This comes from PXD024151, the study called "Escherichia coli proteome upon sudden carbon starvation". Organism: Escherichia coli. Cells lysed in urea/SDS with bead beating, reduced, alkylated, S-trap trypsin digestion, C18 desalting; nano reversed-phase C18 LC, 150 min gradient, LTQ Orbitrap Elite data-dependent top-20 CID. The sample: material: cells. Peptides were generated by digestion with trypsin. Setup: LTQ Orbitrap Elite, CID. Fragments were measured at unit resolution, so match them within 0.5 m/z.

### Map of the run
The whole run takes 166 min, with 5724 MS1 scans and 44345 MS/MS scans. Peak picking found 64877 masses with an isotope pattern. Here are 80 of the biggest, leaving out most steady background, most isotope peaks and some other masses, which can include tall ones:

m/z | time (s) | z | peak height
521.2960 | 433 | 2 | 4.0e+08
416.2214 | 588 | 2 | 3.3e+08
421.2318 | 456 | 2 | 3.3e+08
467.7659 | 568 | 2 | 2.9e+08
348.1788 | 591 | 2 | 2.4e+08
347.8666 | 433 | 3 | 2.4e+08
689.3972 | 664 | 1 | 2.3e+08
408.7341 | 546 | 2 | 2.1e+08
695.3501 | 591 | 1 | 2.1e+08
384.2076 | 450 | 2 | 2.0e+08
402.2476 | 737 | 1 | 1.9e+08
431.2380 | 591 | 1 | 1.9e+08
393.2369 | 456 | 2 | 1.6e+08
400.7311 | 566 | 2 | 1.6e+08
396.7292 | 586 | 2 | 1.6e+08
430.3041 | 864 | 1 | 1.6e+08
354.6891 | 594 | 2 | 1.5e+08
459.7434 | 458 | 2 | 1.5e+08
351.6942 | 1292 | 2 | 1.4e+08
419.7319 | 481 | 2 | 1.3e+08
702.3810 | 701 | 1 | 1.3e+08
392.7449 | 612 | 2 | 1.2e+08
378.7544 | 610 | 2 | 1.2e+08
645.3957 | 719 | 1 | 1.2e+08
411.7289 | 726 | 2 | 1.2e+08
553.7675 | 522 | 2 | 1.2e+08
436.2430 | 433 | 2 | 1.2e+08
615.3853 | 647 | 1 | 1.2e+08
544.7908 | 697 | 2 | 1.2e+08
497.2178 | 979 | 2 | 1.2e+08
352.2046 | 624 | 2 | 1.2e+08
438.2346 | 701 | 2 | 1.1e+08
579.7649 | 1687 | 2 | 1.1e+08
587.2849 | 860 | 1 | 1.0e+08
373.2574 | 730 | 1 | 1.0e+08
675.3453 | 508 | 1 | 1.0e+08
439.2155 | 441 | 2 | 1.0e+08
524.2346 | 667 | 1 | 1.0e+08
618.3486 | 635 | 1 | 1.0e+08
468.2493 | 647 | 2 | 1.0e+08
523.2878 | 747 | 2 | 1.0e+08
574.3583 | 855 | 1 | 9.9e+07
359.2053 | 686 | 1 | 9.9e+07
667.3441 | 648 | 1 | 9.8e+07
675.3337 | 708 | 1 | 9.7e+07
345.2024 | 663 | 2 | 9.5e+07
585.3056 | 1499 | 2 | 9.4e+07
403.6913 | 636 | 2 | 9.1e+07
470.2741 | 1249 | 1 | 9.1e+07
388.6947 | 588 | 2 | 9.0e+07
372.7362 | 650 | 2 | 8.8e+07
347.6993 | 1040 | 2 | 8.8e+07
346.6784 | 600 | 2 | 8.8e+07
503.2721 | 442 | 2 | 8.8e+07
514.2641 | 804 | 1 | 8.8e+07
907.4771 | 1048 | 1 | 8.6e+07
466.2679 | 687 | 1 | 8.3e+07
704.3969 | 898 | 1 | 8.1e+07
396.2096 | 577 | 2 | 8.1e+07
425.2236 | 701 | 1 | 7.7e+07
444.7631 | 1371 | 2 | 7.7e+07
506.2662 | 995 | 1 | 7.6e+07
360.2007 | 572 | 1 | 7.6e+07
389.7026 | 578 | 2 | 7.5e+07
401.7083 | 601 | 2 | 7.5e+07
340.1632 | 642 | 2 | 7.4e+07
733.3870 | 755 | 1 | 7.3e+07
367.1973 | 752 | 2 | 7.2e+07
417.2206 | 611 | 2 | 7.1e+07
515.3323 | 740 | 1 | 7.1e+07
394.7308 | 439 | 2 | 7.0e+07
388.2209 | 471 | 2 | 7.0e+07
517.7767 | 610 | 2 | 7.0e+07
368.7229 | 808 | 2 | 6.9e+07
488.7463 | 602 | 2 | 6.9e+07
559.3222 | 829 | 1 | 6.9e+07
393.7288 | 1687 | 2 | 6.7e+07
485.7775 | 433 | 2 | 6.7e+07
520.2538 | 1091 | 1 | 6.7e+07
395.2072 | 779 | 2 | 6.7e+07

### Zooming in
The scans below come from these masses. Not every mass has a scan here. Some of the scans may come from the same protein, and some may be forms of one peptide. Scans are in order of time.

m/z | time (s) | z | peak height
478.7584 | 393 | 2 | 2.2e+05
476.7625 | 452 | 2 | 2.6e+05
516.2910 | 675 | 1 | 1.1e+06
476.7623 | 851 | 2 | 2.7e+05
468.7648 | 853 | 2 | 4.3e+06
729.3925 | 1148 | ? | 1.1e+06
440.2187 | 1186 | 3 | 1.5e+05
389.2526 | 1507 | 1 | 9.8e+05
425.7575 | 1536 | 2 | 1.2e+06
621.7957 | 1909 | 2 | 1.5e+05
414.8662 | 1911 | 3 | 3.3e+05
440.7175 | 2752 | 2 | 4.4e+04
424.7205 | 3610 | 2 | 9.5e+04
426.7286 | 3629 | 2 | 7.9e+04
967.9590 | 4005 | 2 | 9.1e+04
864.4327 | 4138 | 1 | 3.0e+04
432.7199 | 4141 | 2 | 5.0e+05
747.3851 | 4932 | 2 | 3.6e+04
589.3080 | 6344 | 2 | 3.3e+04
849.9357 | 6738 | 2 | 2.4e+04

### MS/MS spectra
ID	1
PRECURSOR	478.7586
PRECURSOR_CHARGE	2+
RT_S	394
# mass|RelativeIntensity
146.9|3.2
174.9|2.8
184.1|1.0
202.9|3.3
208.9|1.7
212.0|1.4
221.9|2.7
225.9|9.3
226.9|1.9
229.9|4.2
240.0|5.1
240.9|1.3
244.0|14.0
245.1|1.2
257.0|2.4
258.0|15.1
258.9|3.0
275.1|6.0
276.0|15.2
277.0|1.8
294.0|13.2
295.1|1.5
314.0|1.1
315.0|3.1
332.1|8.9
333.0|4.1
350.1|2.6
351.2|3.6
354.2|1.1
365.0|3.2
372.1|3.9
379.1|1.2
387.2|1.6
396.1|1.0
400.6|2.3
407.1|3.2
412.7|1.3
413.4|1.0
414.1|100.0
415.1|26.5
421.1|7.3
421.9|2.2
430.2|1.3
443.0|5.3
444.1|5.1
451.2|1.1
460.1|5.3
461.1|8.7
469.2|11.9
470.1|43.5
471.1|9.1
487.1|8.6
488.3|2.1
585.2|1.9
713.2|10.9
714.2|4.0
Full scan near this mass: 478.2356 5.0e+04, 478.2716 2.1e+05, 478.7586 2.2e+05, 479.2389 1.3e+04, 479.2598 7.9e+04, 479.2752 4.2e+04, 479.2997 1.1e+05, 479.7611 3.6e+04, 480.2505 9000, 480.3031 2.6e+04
Candidates, best first:
  DKKDPEPK [0.99]
Assigned peaks: 146.9 y1; 470.1 y4; 421.1 y7^2+; 372.1 b3; 487.1 b4; 225.9 b2-H2O; 244.0 b2 or y2; 713.2 b6 or y6; 471.1 y4 isotope

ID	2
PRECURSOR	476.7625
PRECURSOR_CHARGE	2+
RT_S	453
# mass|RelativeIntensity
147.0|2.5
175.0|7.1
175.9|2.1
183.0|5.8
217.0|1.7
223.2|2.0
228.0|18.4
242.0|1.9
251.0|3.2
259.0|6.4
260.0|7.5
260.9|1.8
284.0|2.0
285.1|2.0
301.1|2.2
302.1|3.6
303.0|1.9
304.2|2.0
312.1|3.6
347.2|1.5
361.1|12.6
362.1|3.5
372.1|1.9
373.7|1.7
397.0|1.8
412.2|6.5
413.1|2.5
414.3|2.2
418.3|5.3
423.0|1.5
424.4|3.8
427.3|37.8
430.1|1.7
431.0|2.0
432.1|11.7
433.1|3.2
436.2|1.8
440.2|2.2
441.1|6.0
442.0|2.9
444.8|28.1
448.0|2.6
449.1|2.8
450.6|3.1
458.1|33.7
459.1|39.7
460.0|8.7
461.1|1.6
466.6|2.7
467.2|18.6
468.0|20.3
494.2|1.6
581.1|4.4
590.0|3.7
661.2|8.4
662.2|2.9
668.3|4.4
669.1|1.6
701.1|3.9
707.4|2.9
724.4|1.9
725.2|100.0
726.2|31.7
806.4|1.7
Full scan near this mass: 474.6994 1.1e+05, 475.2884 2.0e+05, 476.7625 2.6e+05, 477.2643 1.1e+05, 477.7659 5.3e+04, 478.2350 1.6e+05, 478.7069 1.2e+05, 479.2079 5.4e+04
Candidates, best first:
  VKGSSSM(ox)LK [0.99]
Assigned peaks: 147.0 y1; 260.0 y2; 581.1 y5; 668.3 y6; 725.2 y7; 427.3 y8^2+; 228.0 b2; 372.1 b4; 459.1 b5; 441.1 b5-H2O; 460.0 b5 isotope; 726.2 y7 isotope

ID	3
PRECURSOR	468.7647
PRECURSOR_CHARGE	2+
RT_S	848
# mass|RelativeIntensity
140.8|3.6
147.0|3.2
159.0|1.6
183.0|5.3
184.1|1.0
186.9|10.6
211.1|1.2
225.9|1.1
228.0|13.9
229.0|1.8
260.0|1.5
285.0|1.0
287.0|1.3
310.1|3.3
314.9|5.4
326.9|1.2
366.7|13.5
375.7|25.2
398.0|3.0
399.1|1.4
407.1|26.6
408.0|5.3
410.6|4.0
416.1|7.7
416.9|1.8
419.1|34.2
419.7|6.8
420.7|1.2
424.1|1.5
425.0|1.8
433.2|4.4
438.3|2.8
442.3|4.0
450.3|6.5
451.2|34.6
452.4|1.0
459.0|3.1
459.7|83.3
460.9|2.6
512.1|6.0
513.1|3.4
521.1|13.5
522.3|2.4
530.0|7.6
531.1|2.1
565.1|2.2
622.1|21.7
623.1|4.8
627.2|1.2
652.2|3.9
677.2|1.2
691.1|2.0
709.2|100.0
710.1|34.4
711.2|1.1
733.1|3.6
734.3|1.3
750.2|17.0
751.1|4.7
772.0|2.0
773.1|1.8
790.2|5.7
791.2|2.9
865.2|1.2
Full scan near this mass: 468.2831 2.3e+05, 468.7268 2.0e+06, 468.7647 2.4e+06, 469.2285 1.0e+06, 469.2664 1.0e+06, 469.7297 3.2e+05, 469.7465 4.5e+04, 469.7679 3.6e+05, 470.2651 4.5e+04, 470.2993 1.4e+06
Relative to scan 2, the neutral mass is about 16.00 Da lighter. Shared peaks include that scan's b2, b5 and y1. Moved by the same mass, divided by the ion's charge: that scan's y5 to 565.1, y6 to 652.2, y7 to 709.2, y8^2+ to 419.1.
Candidates, best first:
  VKGSSSMLK [0.99]
Assigned peaks: 147.0 y1; 565.1 y5; 652.2 y6; 709.2 y7; 419.1 y8^2+; 228.0 b2; 459.0 b5; 790.2 b8; 459.7 parent-H2O^2+; 710.1 y7 isotope; 791.2 b8 isotope

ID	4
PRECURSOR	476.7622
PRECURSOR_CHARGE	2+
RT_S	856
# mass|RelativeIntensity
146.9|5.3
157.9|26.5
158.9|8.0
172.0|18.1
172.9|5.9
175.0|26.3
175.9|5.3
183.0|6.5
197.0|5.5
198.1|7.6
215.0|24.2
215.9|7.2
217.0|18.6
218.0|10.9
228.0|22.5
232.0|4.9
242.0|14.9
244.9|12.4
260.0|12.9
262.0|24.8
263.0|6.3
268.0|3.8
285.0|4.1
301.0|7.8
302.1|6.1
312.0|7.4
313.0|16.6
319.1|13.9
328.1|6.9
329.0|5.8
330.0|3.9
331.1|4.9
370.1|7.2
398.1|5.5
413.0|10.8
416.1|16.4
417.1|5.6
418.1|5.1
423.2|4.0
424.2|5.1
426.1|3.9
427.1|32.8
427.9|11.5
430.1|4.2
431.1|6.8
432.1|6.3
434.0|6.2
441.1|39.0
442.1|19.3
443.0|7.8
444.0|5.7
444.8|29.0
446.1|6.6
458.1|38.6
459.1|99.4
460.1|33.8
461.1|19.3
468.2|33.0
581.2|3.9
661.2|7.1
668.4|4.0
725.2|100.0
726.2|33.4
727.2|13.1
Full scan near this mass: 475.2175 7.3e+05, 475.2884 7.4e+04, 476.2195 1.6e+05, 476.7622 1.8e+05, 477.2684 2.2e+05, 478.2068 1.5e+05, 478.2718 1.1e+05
The same precursor as scan 2, but 7 min later. Shared peaks include scan 2's b2, b5, y1, y2, y5, y7 and y8^2+.
Candidates, best first:
  VKGSSSM(ox)LK [0.99]
Assigned peaks: 146.9 y1; 260.0 y2; 581.2 y5; 725.2 y7; 427.1 y8^2+; 228.0 b2; 285.0 b3; 459.1 b5; 242.0 y2-H2O; 268.0 b3-NH3; 441.1 b5-H2O; 460.1 b5 isotope; 726.2 y7 isotope

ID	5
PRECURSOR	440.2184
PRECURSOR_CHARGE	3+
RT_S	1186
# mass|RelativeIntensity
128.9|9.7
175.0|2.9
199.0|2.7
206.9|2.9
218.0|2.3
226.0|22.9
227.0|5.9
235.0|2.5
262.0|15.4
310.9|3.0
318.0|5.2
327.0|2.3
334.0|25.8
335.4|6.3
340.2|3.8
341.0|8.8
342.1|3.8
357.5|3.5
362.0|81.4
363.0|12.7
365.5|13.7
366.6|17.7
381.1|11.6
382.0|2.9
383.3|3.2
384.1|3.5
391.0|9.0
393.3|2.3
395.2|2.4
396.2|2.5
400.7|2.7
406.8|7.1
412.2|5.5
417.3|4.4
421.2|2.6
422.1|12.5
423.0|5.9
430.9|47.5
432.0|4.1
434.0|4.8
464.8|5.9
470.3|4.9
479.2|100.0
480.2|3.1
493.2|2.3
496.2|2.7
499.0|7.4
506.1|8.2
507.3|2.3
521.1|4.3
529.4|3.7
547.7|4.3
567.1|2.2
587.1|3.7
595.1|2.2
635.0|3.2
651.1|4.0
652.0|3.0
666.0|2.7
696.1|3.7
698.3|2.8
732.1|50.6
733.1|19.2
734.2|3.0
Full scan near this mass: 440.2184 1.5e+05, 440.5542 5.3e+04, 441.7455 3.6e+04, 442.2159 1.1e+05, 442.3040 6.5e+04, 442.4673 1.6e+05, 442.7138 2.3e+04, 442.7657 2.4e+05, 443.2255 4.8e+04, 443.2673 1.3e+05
Candidates, best first:
  (pyro)-QLHPKPEDESR [0.99]
Assigned peaks: 175.0 y1; 262.0 y2; 391.0 y3; 506.1 y4; 318.0 y5^2+; 732.1 y6; 366.6 y6^2+; 430.9 y7^2+; 479.2 y8^2+; 365.5 y9^3+; 362.0 b3; 587.1 b5; 422.1 y7-NH3^2+ or y7-H2O^2+; 363.0 b3 isotope; 507.3 y4 isotope; 733.1 y6 isotope

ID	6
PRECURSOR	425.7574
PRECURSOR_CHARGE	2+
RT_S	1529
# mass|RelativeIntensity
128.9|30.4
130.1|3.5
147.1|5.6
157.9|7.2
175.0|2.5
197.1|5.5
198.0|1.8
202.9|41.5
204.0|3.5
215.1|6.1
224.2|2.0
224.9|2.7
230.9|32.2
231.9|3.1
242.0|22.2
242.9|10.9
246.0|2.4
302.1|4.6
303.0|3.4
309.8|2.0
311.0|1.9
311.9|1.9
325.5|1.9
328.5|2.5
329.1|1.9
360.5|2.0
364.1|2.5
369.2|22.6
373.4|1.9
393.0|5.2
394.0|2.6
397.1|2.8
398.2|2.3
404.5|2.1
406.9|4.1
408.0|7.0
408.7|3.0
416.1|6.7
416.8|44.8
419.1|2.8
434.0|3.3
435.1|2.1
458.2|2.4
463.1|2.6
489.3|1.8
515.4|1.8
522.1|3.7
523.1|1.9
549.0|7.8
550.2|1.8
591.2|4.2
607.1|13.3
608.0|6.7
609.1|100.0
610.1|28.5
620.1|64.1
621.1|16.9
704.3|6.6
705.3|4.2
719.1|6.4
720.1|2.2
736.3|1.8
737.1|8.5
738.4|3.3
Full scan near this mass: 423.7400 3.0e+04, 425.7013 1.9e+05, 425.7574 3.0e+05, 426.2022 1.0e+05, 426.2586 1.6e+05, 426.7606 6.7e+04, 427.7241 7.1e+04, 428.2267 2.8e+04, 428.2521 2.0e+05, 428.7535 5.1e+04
Candidates, best first:
  LKSEFVK [0.99]
Assigned peaks: 147.1 y1; 246.0 y2; 393.0 y3; 522.1 y4; 609.1 y5; 737.1 y6; 369.2 y6^2+; 242.0 b2; 458.2 b4; 704.3 b6; 128.9 y1-H2O; 591.2 y5-H2O; 224.9 b2-NH3; 416.8 parent-H2O^2+; 610.1 y5 isotope

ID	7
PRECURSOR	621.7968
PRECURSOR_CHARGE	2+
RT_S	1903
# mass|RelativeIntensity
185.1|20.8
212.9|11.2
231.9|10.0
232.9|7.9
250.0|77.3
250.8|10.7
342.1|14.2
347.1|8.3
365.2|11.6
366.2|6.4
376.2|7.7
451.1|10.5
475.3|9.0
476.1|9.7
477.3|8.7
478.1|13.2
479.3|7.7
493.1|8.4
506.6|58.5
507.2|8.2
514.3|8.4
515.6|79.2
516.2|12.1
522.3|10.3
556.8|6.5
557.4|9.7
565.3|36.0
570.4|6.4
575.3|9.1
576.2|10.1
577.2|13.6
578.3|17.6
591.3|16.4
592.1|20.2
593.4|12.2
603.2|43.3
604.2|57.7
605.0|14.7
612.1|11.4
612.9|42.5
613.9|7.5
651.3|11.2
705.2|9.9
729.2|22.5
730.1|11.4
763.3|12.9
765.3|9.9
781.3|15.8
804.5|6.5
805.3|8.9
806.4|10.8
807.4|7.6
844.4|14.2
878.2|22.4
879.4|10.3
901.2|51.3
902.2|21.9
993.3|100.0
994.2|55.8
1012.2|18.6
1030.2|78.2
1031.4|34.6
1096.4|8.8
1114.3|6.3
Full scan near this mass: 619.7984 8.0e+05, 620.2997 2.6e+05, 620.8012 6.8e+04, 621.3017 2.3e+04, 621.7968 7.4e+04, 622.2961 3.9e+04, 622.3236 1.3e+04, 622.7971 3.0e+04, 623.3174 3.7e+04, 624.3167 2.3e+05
Candidates, best first:
  LVEGDHNIDCK [0.99]
Assigned peaks: 250.0 y2; 478.1 y4; 592.1 y5; 729.2 y6; 901.2 y8; 451.1 y8^2+; 1030.2 y9; 515.6 y9^2+; 565.3 y10^2+; 212.9 b2; 342.1 b3; 651.3 b6; 765.3 b7; 878.2 b8; 993.3 b9; 1096.4 b10; 231.9 y2-H2O; 1012.2 y9-H2O; 185.1 a2; 365.2 y6^2+ or y3; 612.9 parent-H2O^2+; 730.1 y6 isotope; 902.2 y8 isotope; 994.2 b9 isotope; 1031.4 y9 isotope

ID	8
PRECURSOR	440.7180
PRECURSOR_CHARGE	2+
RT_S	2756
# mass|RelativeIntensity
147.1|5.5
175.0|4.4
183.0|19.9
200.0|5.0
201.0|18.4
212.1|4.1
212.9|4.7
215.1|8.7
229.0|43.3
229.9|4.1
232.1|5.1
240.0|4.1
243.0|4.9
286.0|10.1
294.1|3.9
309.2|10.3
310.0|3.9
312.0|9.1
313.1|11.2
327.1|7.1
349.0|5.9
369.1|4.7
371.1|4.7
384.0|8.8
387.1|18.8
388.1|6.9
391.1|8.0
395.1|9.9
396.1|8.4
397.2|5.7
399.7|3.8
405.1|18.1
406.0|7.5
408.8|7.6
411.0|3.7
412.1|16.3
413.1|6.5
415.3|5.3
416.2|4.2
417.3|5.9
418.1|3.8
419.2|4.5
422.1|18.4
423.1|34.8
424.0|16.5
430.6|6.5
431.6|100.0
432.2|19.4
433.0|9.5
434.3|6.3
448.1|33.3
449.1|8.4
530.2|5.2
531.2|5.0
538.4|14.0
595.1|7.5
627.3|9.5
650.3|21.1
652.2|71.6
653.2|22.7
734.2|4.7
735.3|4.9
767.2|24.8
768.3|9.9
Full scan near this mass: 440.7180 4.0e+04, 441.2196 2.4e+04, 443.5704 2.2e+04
Candidates, best first:
  IDGFGPM(ox)K [0.99]
Assigned peaks: 147.1 y1; 294.1 y2; 391.1 y3; 448.1 y4; 595.1 y5; 652.2 y6; 767.2 y7; 384.0 y7^2+; 229.0 b2; 286.0 b3; 734.2 b7; 201.0 a2; 405.1 a4; 431.6 parent-H2O^2+; 449.1 y4 isotope; 653.2 y6 isotope; 768.3 y7 isotope

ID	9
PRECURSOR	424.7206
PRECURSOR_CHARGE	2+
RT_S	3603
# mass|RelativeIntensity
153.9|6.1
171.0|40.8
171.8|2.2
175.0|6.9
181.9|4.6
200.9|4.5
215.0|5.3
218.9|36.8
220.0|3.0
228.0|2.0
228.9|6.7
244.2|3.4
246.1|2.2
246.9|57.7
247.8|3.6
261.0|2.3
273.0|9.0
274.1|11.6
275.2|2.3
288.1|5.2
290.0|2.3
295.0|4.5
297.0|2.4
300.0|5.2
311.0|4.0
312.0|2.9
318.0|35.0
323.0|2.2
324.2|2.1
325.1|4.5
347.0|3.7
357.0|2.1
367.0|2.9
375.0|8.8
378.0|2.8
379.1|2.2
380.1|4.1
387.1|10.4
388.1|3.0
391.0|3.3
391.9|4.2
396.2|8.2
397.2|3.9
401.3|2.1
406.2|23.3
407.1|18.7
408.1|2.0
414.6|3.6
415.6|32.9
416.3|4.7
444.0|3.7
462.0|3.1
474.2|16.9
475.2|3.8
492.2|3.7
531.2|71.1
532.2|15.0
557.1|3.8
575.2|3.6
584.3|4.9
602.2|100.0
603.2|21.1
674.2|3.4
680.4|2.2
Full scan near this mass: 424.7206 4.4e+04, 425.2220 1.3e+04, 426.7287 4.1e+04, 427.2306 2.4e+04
Candidates, best first:
  DMNITVR [0.99]
Assigned peaks: 175.0 y1; 274.1 y2; 375.0 y3; 602.2 y5; 246.9 b2; 474.2 b4; 575.2 b5; 674.2 b6; 584.3 y5-H2O; 228.9 b2-H2O; 557.1 b5-H2O; 218.9 a2; 415.6 parent-H2O^2+; 475.2 b4 isotope; 603.2 y5 isotope

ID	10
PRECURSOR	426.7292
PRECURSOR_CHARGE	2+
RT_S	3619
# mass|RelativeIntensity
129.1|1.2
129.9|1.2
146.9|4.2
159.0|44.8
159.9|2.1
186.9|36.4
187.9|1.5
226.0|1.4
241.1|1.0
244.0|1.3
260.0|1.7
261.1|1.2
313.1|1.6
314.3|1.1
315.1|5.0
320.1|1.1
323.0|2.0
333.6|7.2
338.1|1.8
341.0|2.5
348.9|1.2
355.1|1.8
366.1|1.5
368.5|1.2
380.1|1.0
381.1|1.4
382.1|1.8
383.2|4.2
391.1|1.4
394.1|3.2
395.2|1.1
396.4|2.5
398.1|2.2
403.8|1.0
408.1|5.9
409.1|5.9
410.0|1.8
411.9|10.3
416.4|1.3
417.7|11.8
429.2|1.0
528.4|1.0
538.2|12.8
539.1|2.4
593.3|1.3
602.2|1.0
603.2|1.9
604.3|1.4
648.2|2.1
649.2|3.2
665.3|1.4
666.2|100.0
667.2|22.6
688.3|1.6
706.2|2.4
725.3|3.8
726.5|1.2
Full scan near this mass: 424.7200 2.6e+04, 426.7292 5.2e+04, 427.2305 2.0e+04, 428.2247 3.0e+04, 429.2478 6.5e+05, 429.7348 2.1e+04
Candidates, best first:
  SVQDYLK [0.99]
Assigned peaks: 146.9 y1; 538.2 y4; 666.2 y5; 333.6 y5^2+; 383.2 y6^2+; 186.9 b2; 315.1 b3; 706.2 b6; 648.2 y5-H2O; 649.2 y5-NH3; 159.0 a2; 417.7 parent-H2O^2+; 539.1 y4 isotope; 667.2 y5 isotope

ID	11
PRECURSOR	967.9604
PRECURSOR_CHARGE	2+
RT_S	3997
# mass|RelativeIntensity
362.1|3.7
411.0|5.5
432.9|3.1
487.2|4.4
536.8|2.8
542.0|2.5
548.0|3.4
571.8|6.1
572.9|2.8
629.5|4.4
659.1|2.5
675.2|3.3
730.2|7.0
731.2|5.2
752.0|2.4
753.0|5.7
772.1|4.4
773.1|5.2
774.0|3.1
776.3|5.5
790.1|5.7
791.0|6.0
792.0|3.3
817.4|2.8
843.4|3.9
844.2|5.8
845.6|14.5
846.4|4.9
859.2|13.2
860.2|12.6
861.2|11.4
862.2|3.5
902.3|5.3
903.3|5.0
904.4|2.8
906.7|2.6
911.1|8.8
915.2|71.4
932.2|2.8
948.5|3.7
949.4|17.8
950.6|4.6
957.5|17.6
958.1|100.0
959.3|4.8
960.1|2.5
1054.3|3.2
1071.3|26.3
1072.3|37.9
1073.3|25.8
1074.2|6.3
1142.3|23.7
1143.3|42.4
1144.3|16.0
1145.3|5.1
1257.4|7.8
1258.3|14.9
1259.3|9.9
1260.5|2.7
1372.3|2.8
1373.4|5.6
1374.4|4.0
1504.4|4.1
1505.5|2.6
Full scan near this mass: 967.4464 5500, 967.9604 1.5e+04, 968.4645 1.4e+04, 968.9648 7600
Candidates, best first:
  DMN(deam)ITVRQDANDETRR [0.70]
  DMNITVRQ(deam)DANDETRR [0.05]
  another sequence or form [0.25]
The doubt is over which residue is modified.
Assigned peaks for the leading candidate: 790.1 y6; 362.1 b3; 675.2 b6; 659.1 y5-NH3; 772.1 y6-H2O; 773.1 y6-NH3; 844.2 y7-NH3; 548.0 a5; 774.0 y6-NH3 isotope

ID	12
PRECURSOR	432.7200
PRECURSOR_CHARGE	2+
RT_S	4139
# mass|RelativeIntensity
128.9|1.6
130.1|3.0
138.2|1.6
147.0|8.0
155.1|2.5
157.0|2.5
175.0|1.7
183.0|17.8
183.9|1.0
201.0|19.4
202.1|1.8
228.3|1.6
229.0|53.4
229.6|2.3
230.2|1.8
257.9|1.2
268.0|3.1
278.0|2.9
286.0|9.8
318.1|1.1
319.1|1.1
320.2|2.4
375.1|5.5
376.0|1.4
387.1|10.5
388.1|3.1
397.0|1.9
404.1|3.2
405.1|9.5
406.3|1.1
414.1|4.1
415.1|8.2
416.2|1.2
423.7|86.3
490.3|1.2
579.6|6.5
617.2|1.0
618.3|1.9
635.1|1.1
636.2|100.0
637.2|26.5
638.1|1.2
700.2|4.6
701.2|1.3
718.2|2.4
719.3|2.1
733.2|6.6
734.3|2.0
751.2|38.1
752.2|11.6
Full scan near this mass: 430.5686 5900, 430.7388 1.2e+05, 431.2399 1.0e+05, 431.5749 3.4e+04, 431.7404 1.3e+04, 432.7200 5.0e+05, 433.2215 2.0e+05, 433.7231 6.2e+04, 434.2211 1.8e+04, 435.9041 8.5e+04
Compared with scan 8, the neutral mass is about 16.00 Da lighter. Recurring here: scan 8's b2, b3 and y1. Moved by the same mass: that scan's b7 to 718.2, y2 to 278.0, y3 to 375.1, y6 to 636.2, y7 to 751.2.
Candidates, best first:
  IDGFGPMK [0.99]
Assigned peaks: 147.0 y1; 278.0 y2; 375.1 y3; 636.2 y6; 751.2 y7; 229.0 b2; 286.0 b3; 718.2 b7; 130.1 y1-NH3; 414.1 y4-H2O; 733.2 y7-H2O; 268.0 b3-H2O; 700.2 b7-H2O; 201.0 a2; 405.1 a4; 415.1 b4-H2O or y4-NH3; 423.7 parent-H2O^2+; 376.0 y3 isotope; 637.2 y6 isotope; 701.2 b7-H2O isotope; 752.2 y7 isotope

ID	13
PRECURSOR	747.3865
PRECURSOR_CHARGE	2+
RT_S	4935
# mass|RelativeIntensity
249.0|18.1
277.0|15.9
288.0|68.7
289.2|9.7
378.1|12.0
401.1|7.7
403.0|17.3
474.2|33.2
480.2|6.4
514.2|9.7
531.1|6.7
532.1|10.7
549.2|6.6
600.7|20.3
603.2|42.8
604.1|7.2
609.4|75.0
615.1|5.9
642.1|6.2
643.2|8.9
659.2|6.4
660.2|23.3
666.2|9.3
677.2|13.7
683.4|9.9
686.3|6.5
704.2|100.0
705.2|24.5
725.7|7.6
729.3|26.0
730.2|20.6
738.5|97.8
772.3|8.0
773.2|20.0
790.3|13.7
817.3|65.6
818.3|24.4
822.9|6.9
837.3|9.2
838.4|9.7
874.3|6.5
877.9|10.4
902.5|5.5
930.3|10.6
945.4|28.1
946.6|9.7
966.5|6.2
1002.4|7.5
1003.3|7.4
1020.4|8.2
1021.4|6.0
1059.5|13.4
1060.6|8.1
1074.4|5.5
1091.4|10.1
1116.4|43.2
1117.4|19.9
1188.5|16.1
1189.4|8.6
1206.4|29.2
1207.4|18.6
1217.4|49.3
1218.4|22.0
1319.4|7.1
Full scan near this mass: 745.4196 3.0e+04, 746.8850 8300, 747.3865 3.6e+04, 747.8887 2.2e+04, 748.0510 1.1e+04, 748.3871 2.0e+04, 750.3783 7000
Candidates, best first:
  YLTGNQLTEADIR [0.99]
Assigned peaks: 288.0 y2; 403.0 y3; 474.2 y4; 603.2 y5; 704.2 y6; 817.3 y7; 945.4 y8; 1059.5 y9; 1116.4 y10; 1217.4 y11; 609.4 y11^2+; 277.0 b2; 378.1 b3; 549.2 b5; 677.2 b6; 790.3 b7; 1020.4 b9; 1091.4 b10; 1206.4 b11; 1319.4 b12; 686.3 y6-H2O; 531.1 b5-H2O; 532.1 b5-NH3; 659.2 b6-H2O; 660.2 b6-NH3; 772.3 b7-H2O; 773.2 b7-NH3; 874.3 b8-NH3; 1002.4 b9-H2O; 1074.4 b10-NH3; 1188.5 b11-H2O; 249.0 a2; 738.5 parent-H2O^2+; 604.1 y5 isotope; 705.2 y6 isotope; 818.3 y7 isotope; 946.6 y8 isotope; 1021.4 b9 isotope; 1060.6 y9 isotope; 1117.4 y10 isotope; 1207.4 b11 isotope; 1218.4 y11 isotope

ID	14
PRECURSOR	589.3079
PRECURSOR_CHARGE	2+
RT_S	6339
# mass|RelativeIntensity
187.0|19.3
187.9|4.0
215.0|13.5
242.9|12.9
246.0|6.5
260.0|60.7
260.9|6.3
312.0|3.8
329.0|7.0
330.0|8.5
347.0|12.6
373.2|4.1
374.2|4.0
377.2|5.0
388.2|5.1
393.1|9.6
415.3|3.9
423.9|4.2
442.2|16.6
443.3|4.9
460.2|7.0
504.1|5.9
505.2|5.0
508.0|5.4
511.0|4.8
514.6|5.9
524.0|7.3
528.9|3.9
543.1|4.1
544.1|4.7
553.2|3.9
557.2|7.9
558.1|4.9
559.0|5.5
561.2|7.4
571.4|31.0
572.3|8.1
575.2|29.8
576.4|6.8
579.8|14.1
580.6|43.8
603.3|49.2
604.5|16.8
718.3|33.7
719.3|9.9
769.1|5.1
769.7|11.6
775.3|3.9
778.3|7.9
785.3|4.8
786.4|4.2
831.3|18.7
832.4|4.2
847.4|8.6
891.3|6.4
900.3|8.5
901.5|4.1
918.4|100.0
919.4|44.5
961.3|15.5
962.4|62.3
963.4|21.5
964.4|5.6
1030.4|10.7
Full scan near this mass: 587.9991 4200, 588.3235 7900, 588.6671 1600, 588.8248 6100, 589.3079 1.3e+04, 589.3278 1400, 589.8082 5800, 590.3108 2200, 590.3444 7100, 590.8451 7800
Candidates, best first:
  MQSLDPLFAR [0.99]
Assigned peaks: 246.0 y2; 393.1 y3; 603.3 y5; 718.3 y6; 831.3 y7; 918.4 y8; 260.0 b2; 347.0 b3; 575.2 b5; 785.3 b7; 900.3 y8-H2O; 242.9 b2-NH3; 329.0 b3-H2O; 330.0 b3-NH3; 442.2 b4-H2O; 557.2 b5-H2O; 580.6 parent-H2O^2+; 443.3 b4-H2O isotope; 576.4 b5 isotope; 604.5 y5 isotope; 719.3 y6 isotope; 832.4 y7 isotope; 919.4 y8 isotope

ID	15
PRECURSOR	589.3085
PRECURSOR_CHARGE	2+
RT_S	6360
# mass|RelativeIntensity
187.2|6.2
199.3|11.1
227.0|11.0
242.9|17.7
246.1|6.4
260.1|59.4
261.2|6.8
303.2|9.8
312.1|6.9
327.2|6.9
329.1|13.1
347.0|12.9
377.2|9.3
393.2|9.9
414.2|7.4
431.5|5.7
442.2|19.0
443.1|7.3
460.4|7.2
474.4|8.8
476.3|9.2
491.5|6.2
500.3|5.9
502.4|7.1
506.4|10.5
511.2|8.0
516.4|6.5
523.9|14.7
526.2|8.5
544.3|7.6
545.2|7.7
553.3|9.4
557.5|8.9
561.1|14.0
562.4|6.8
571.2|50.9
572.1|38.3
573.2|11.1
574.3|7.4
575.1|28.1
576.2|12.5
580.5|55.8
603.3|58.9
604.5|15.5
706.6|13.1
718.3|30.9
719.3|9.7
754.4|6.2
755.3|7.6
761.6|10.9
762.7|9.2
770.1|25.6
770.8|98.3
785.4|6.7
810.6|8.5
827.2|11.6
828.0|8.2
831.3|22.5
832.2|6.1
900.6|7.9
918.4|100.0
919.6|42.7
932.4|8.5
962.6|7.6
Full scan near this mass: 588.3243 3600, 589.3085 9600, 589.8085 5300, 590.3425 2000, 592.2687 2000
The same precursor as scan 14 and at about the same time. Shared peaks include scan 14's b5, b7, y2, y3, y5, y6, y7 and y8.
Candidates, best first:
  MQSLDPLFAR [0.99]
Assigned peaks: 246.1 y2; 393.2 y3; 506.4 y4; 603.3 y5; 718.3 y6; 831.3 y7; 918.4 y8; 523.9 y9^2+; 260.1 b2; 347.0 b3; 575.1 b5; 785.4 b7; 932.4 b8; 242.9 b2-NH3; 329.1 b3-H2O; 442.2 b4-H2O; 580.5 parent-H2O^2+; 576.2 b5 isotope; 604.5 y5 isotope; 719.3 y6 isotope; 832.2 y7 isotope; 919.6 y8 isotope

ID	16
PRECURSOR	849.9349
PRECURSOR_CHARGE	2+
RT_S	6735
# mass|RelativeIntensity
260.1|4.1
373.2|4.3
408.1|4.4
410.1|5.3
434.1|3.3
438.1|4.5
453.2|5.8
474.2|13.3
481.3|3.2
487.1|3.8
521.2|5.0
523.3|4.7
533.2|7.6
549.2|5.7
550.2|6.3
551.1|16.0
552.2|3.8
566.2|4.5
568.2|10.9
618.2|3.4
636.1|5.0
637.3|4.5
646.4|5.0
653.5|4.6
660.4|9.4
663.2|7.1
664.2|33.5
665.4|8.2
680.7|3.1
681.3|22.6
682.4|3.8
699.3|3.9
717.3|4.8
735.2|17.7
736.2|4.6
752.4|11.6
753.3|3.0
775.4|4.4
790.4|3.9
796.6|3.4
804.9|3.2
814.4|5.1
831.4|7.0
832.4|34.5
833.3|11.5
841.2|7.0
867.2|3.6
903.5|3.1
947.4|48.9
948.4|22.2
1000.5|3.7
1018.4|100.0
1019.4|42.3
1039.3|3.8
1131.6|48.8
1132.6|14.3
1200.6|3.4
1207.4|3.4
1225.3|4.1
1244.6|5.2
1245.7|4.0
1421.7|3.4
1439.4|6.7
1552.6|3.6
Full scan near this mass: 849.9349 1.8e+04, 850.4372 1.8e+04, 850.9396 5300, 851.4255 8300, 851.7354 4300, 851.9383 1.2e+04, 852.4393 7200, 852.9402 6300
Candidates, best first:
  DAN(-nh3)GNLLADGDSVTIIK [0.35]
  DANGN(-nh3)LLADGDSVTIIK [0.35]
  another sequence or form [0.30]
The doubt is over which residue is modified.
Assigned peaks for the leading candidate: 260.1 y2; 373.2 y3; 660.4 y6; 775.4 y7; 832.4 y8; 947.4 y9; 1018.4 y10; 1131.6 y11; 1244.6 y12; 568.2 b6; 681.3 b7; 752.4 b8; 867.2 b9; 1039.3 b11; 1225.3 b13; 1439.4 b15; 1552.6 b16; 814.4 y8-H2O; 1000.5 y10-H2O; 438.1 b5-NH3; 550.2 b6-H2O; 551.1 b6-NH3; 663.2 b7-H2O; 664.2 b7-NH3; 735.2 b8-NH3; 1207.4 b13-H2O; 1421.7 b15-H2O; 474.2 y4 or y9^2+; 552.2 b6-NH3 isotope; 665.4 b7-NH3 isotope; 682.4 b7 isotope; 736.2 b8-NH3 isotope; 753.3 b8 isotope; 833.3 y8 isotope; 948.4 y9 isotope; 1019.4 y10 isotope; 1132.6 y11 isotope; 1245.7 y12 isotope

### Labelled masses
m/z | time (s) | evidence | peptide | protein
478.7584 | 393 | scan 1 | DKKDPEPK | pqiB
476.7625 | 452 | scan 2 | VKGSSSM(ox)LK | yjdM
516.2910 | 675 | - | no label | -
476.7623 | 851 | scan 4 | VKGSSSM(ox)LK | yjdM
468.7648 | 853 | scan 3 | VKGSSSMLK | yjdM
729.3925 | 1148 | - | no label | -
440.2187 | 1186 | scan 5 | (pyro)-QLHPKPEDESR | yrfF
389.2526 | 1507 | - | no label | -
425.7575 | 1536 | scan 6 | LKSEFVK | yjdM
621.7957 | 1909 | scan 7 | LVEGDHNIDCK | yjdM
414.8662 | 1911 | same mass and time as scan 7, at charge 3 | LVEGDHNIDCK | yjdM
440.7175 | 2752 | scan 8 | IDGFGPM(ox)K | yjdM
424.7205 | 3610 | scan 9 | DMNITVR | paa
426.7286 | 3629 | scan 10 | SVQDYLK | mltG
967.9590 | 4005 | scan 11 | DMN(deam)ITVRQDANDETRR (uncertain) | paa, if the peptide is right
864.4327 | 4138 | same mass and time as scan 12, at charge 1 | IDGFGPMK | yjdM
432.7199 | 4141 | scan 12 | IDGFGPMK | yjdM
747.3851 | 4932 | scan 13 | YLTGNQLTEADIR | yqjG
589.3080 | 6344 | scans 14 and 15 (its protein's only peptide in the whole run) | MQSLDPLFAR | yneG (rests on one peptide)
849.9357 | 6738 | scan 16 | DAN(-nh3)GNLLADGDSVTIIK (only a guess) | yjdM, if the peptide is right

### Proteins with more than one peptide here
- Scans 2, 3, 4, 6, 7, 8 and 12: 4 peptides of Protein YjdM (yjdM, P0AFJ3). These scans cover residues 66-74 and 84-109 of its 111 residues. Scan 16 may belong here too.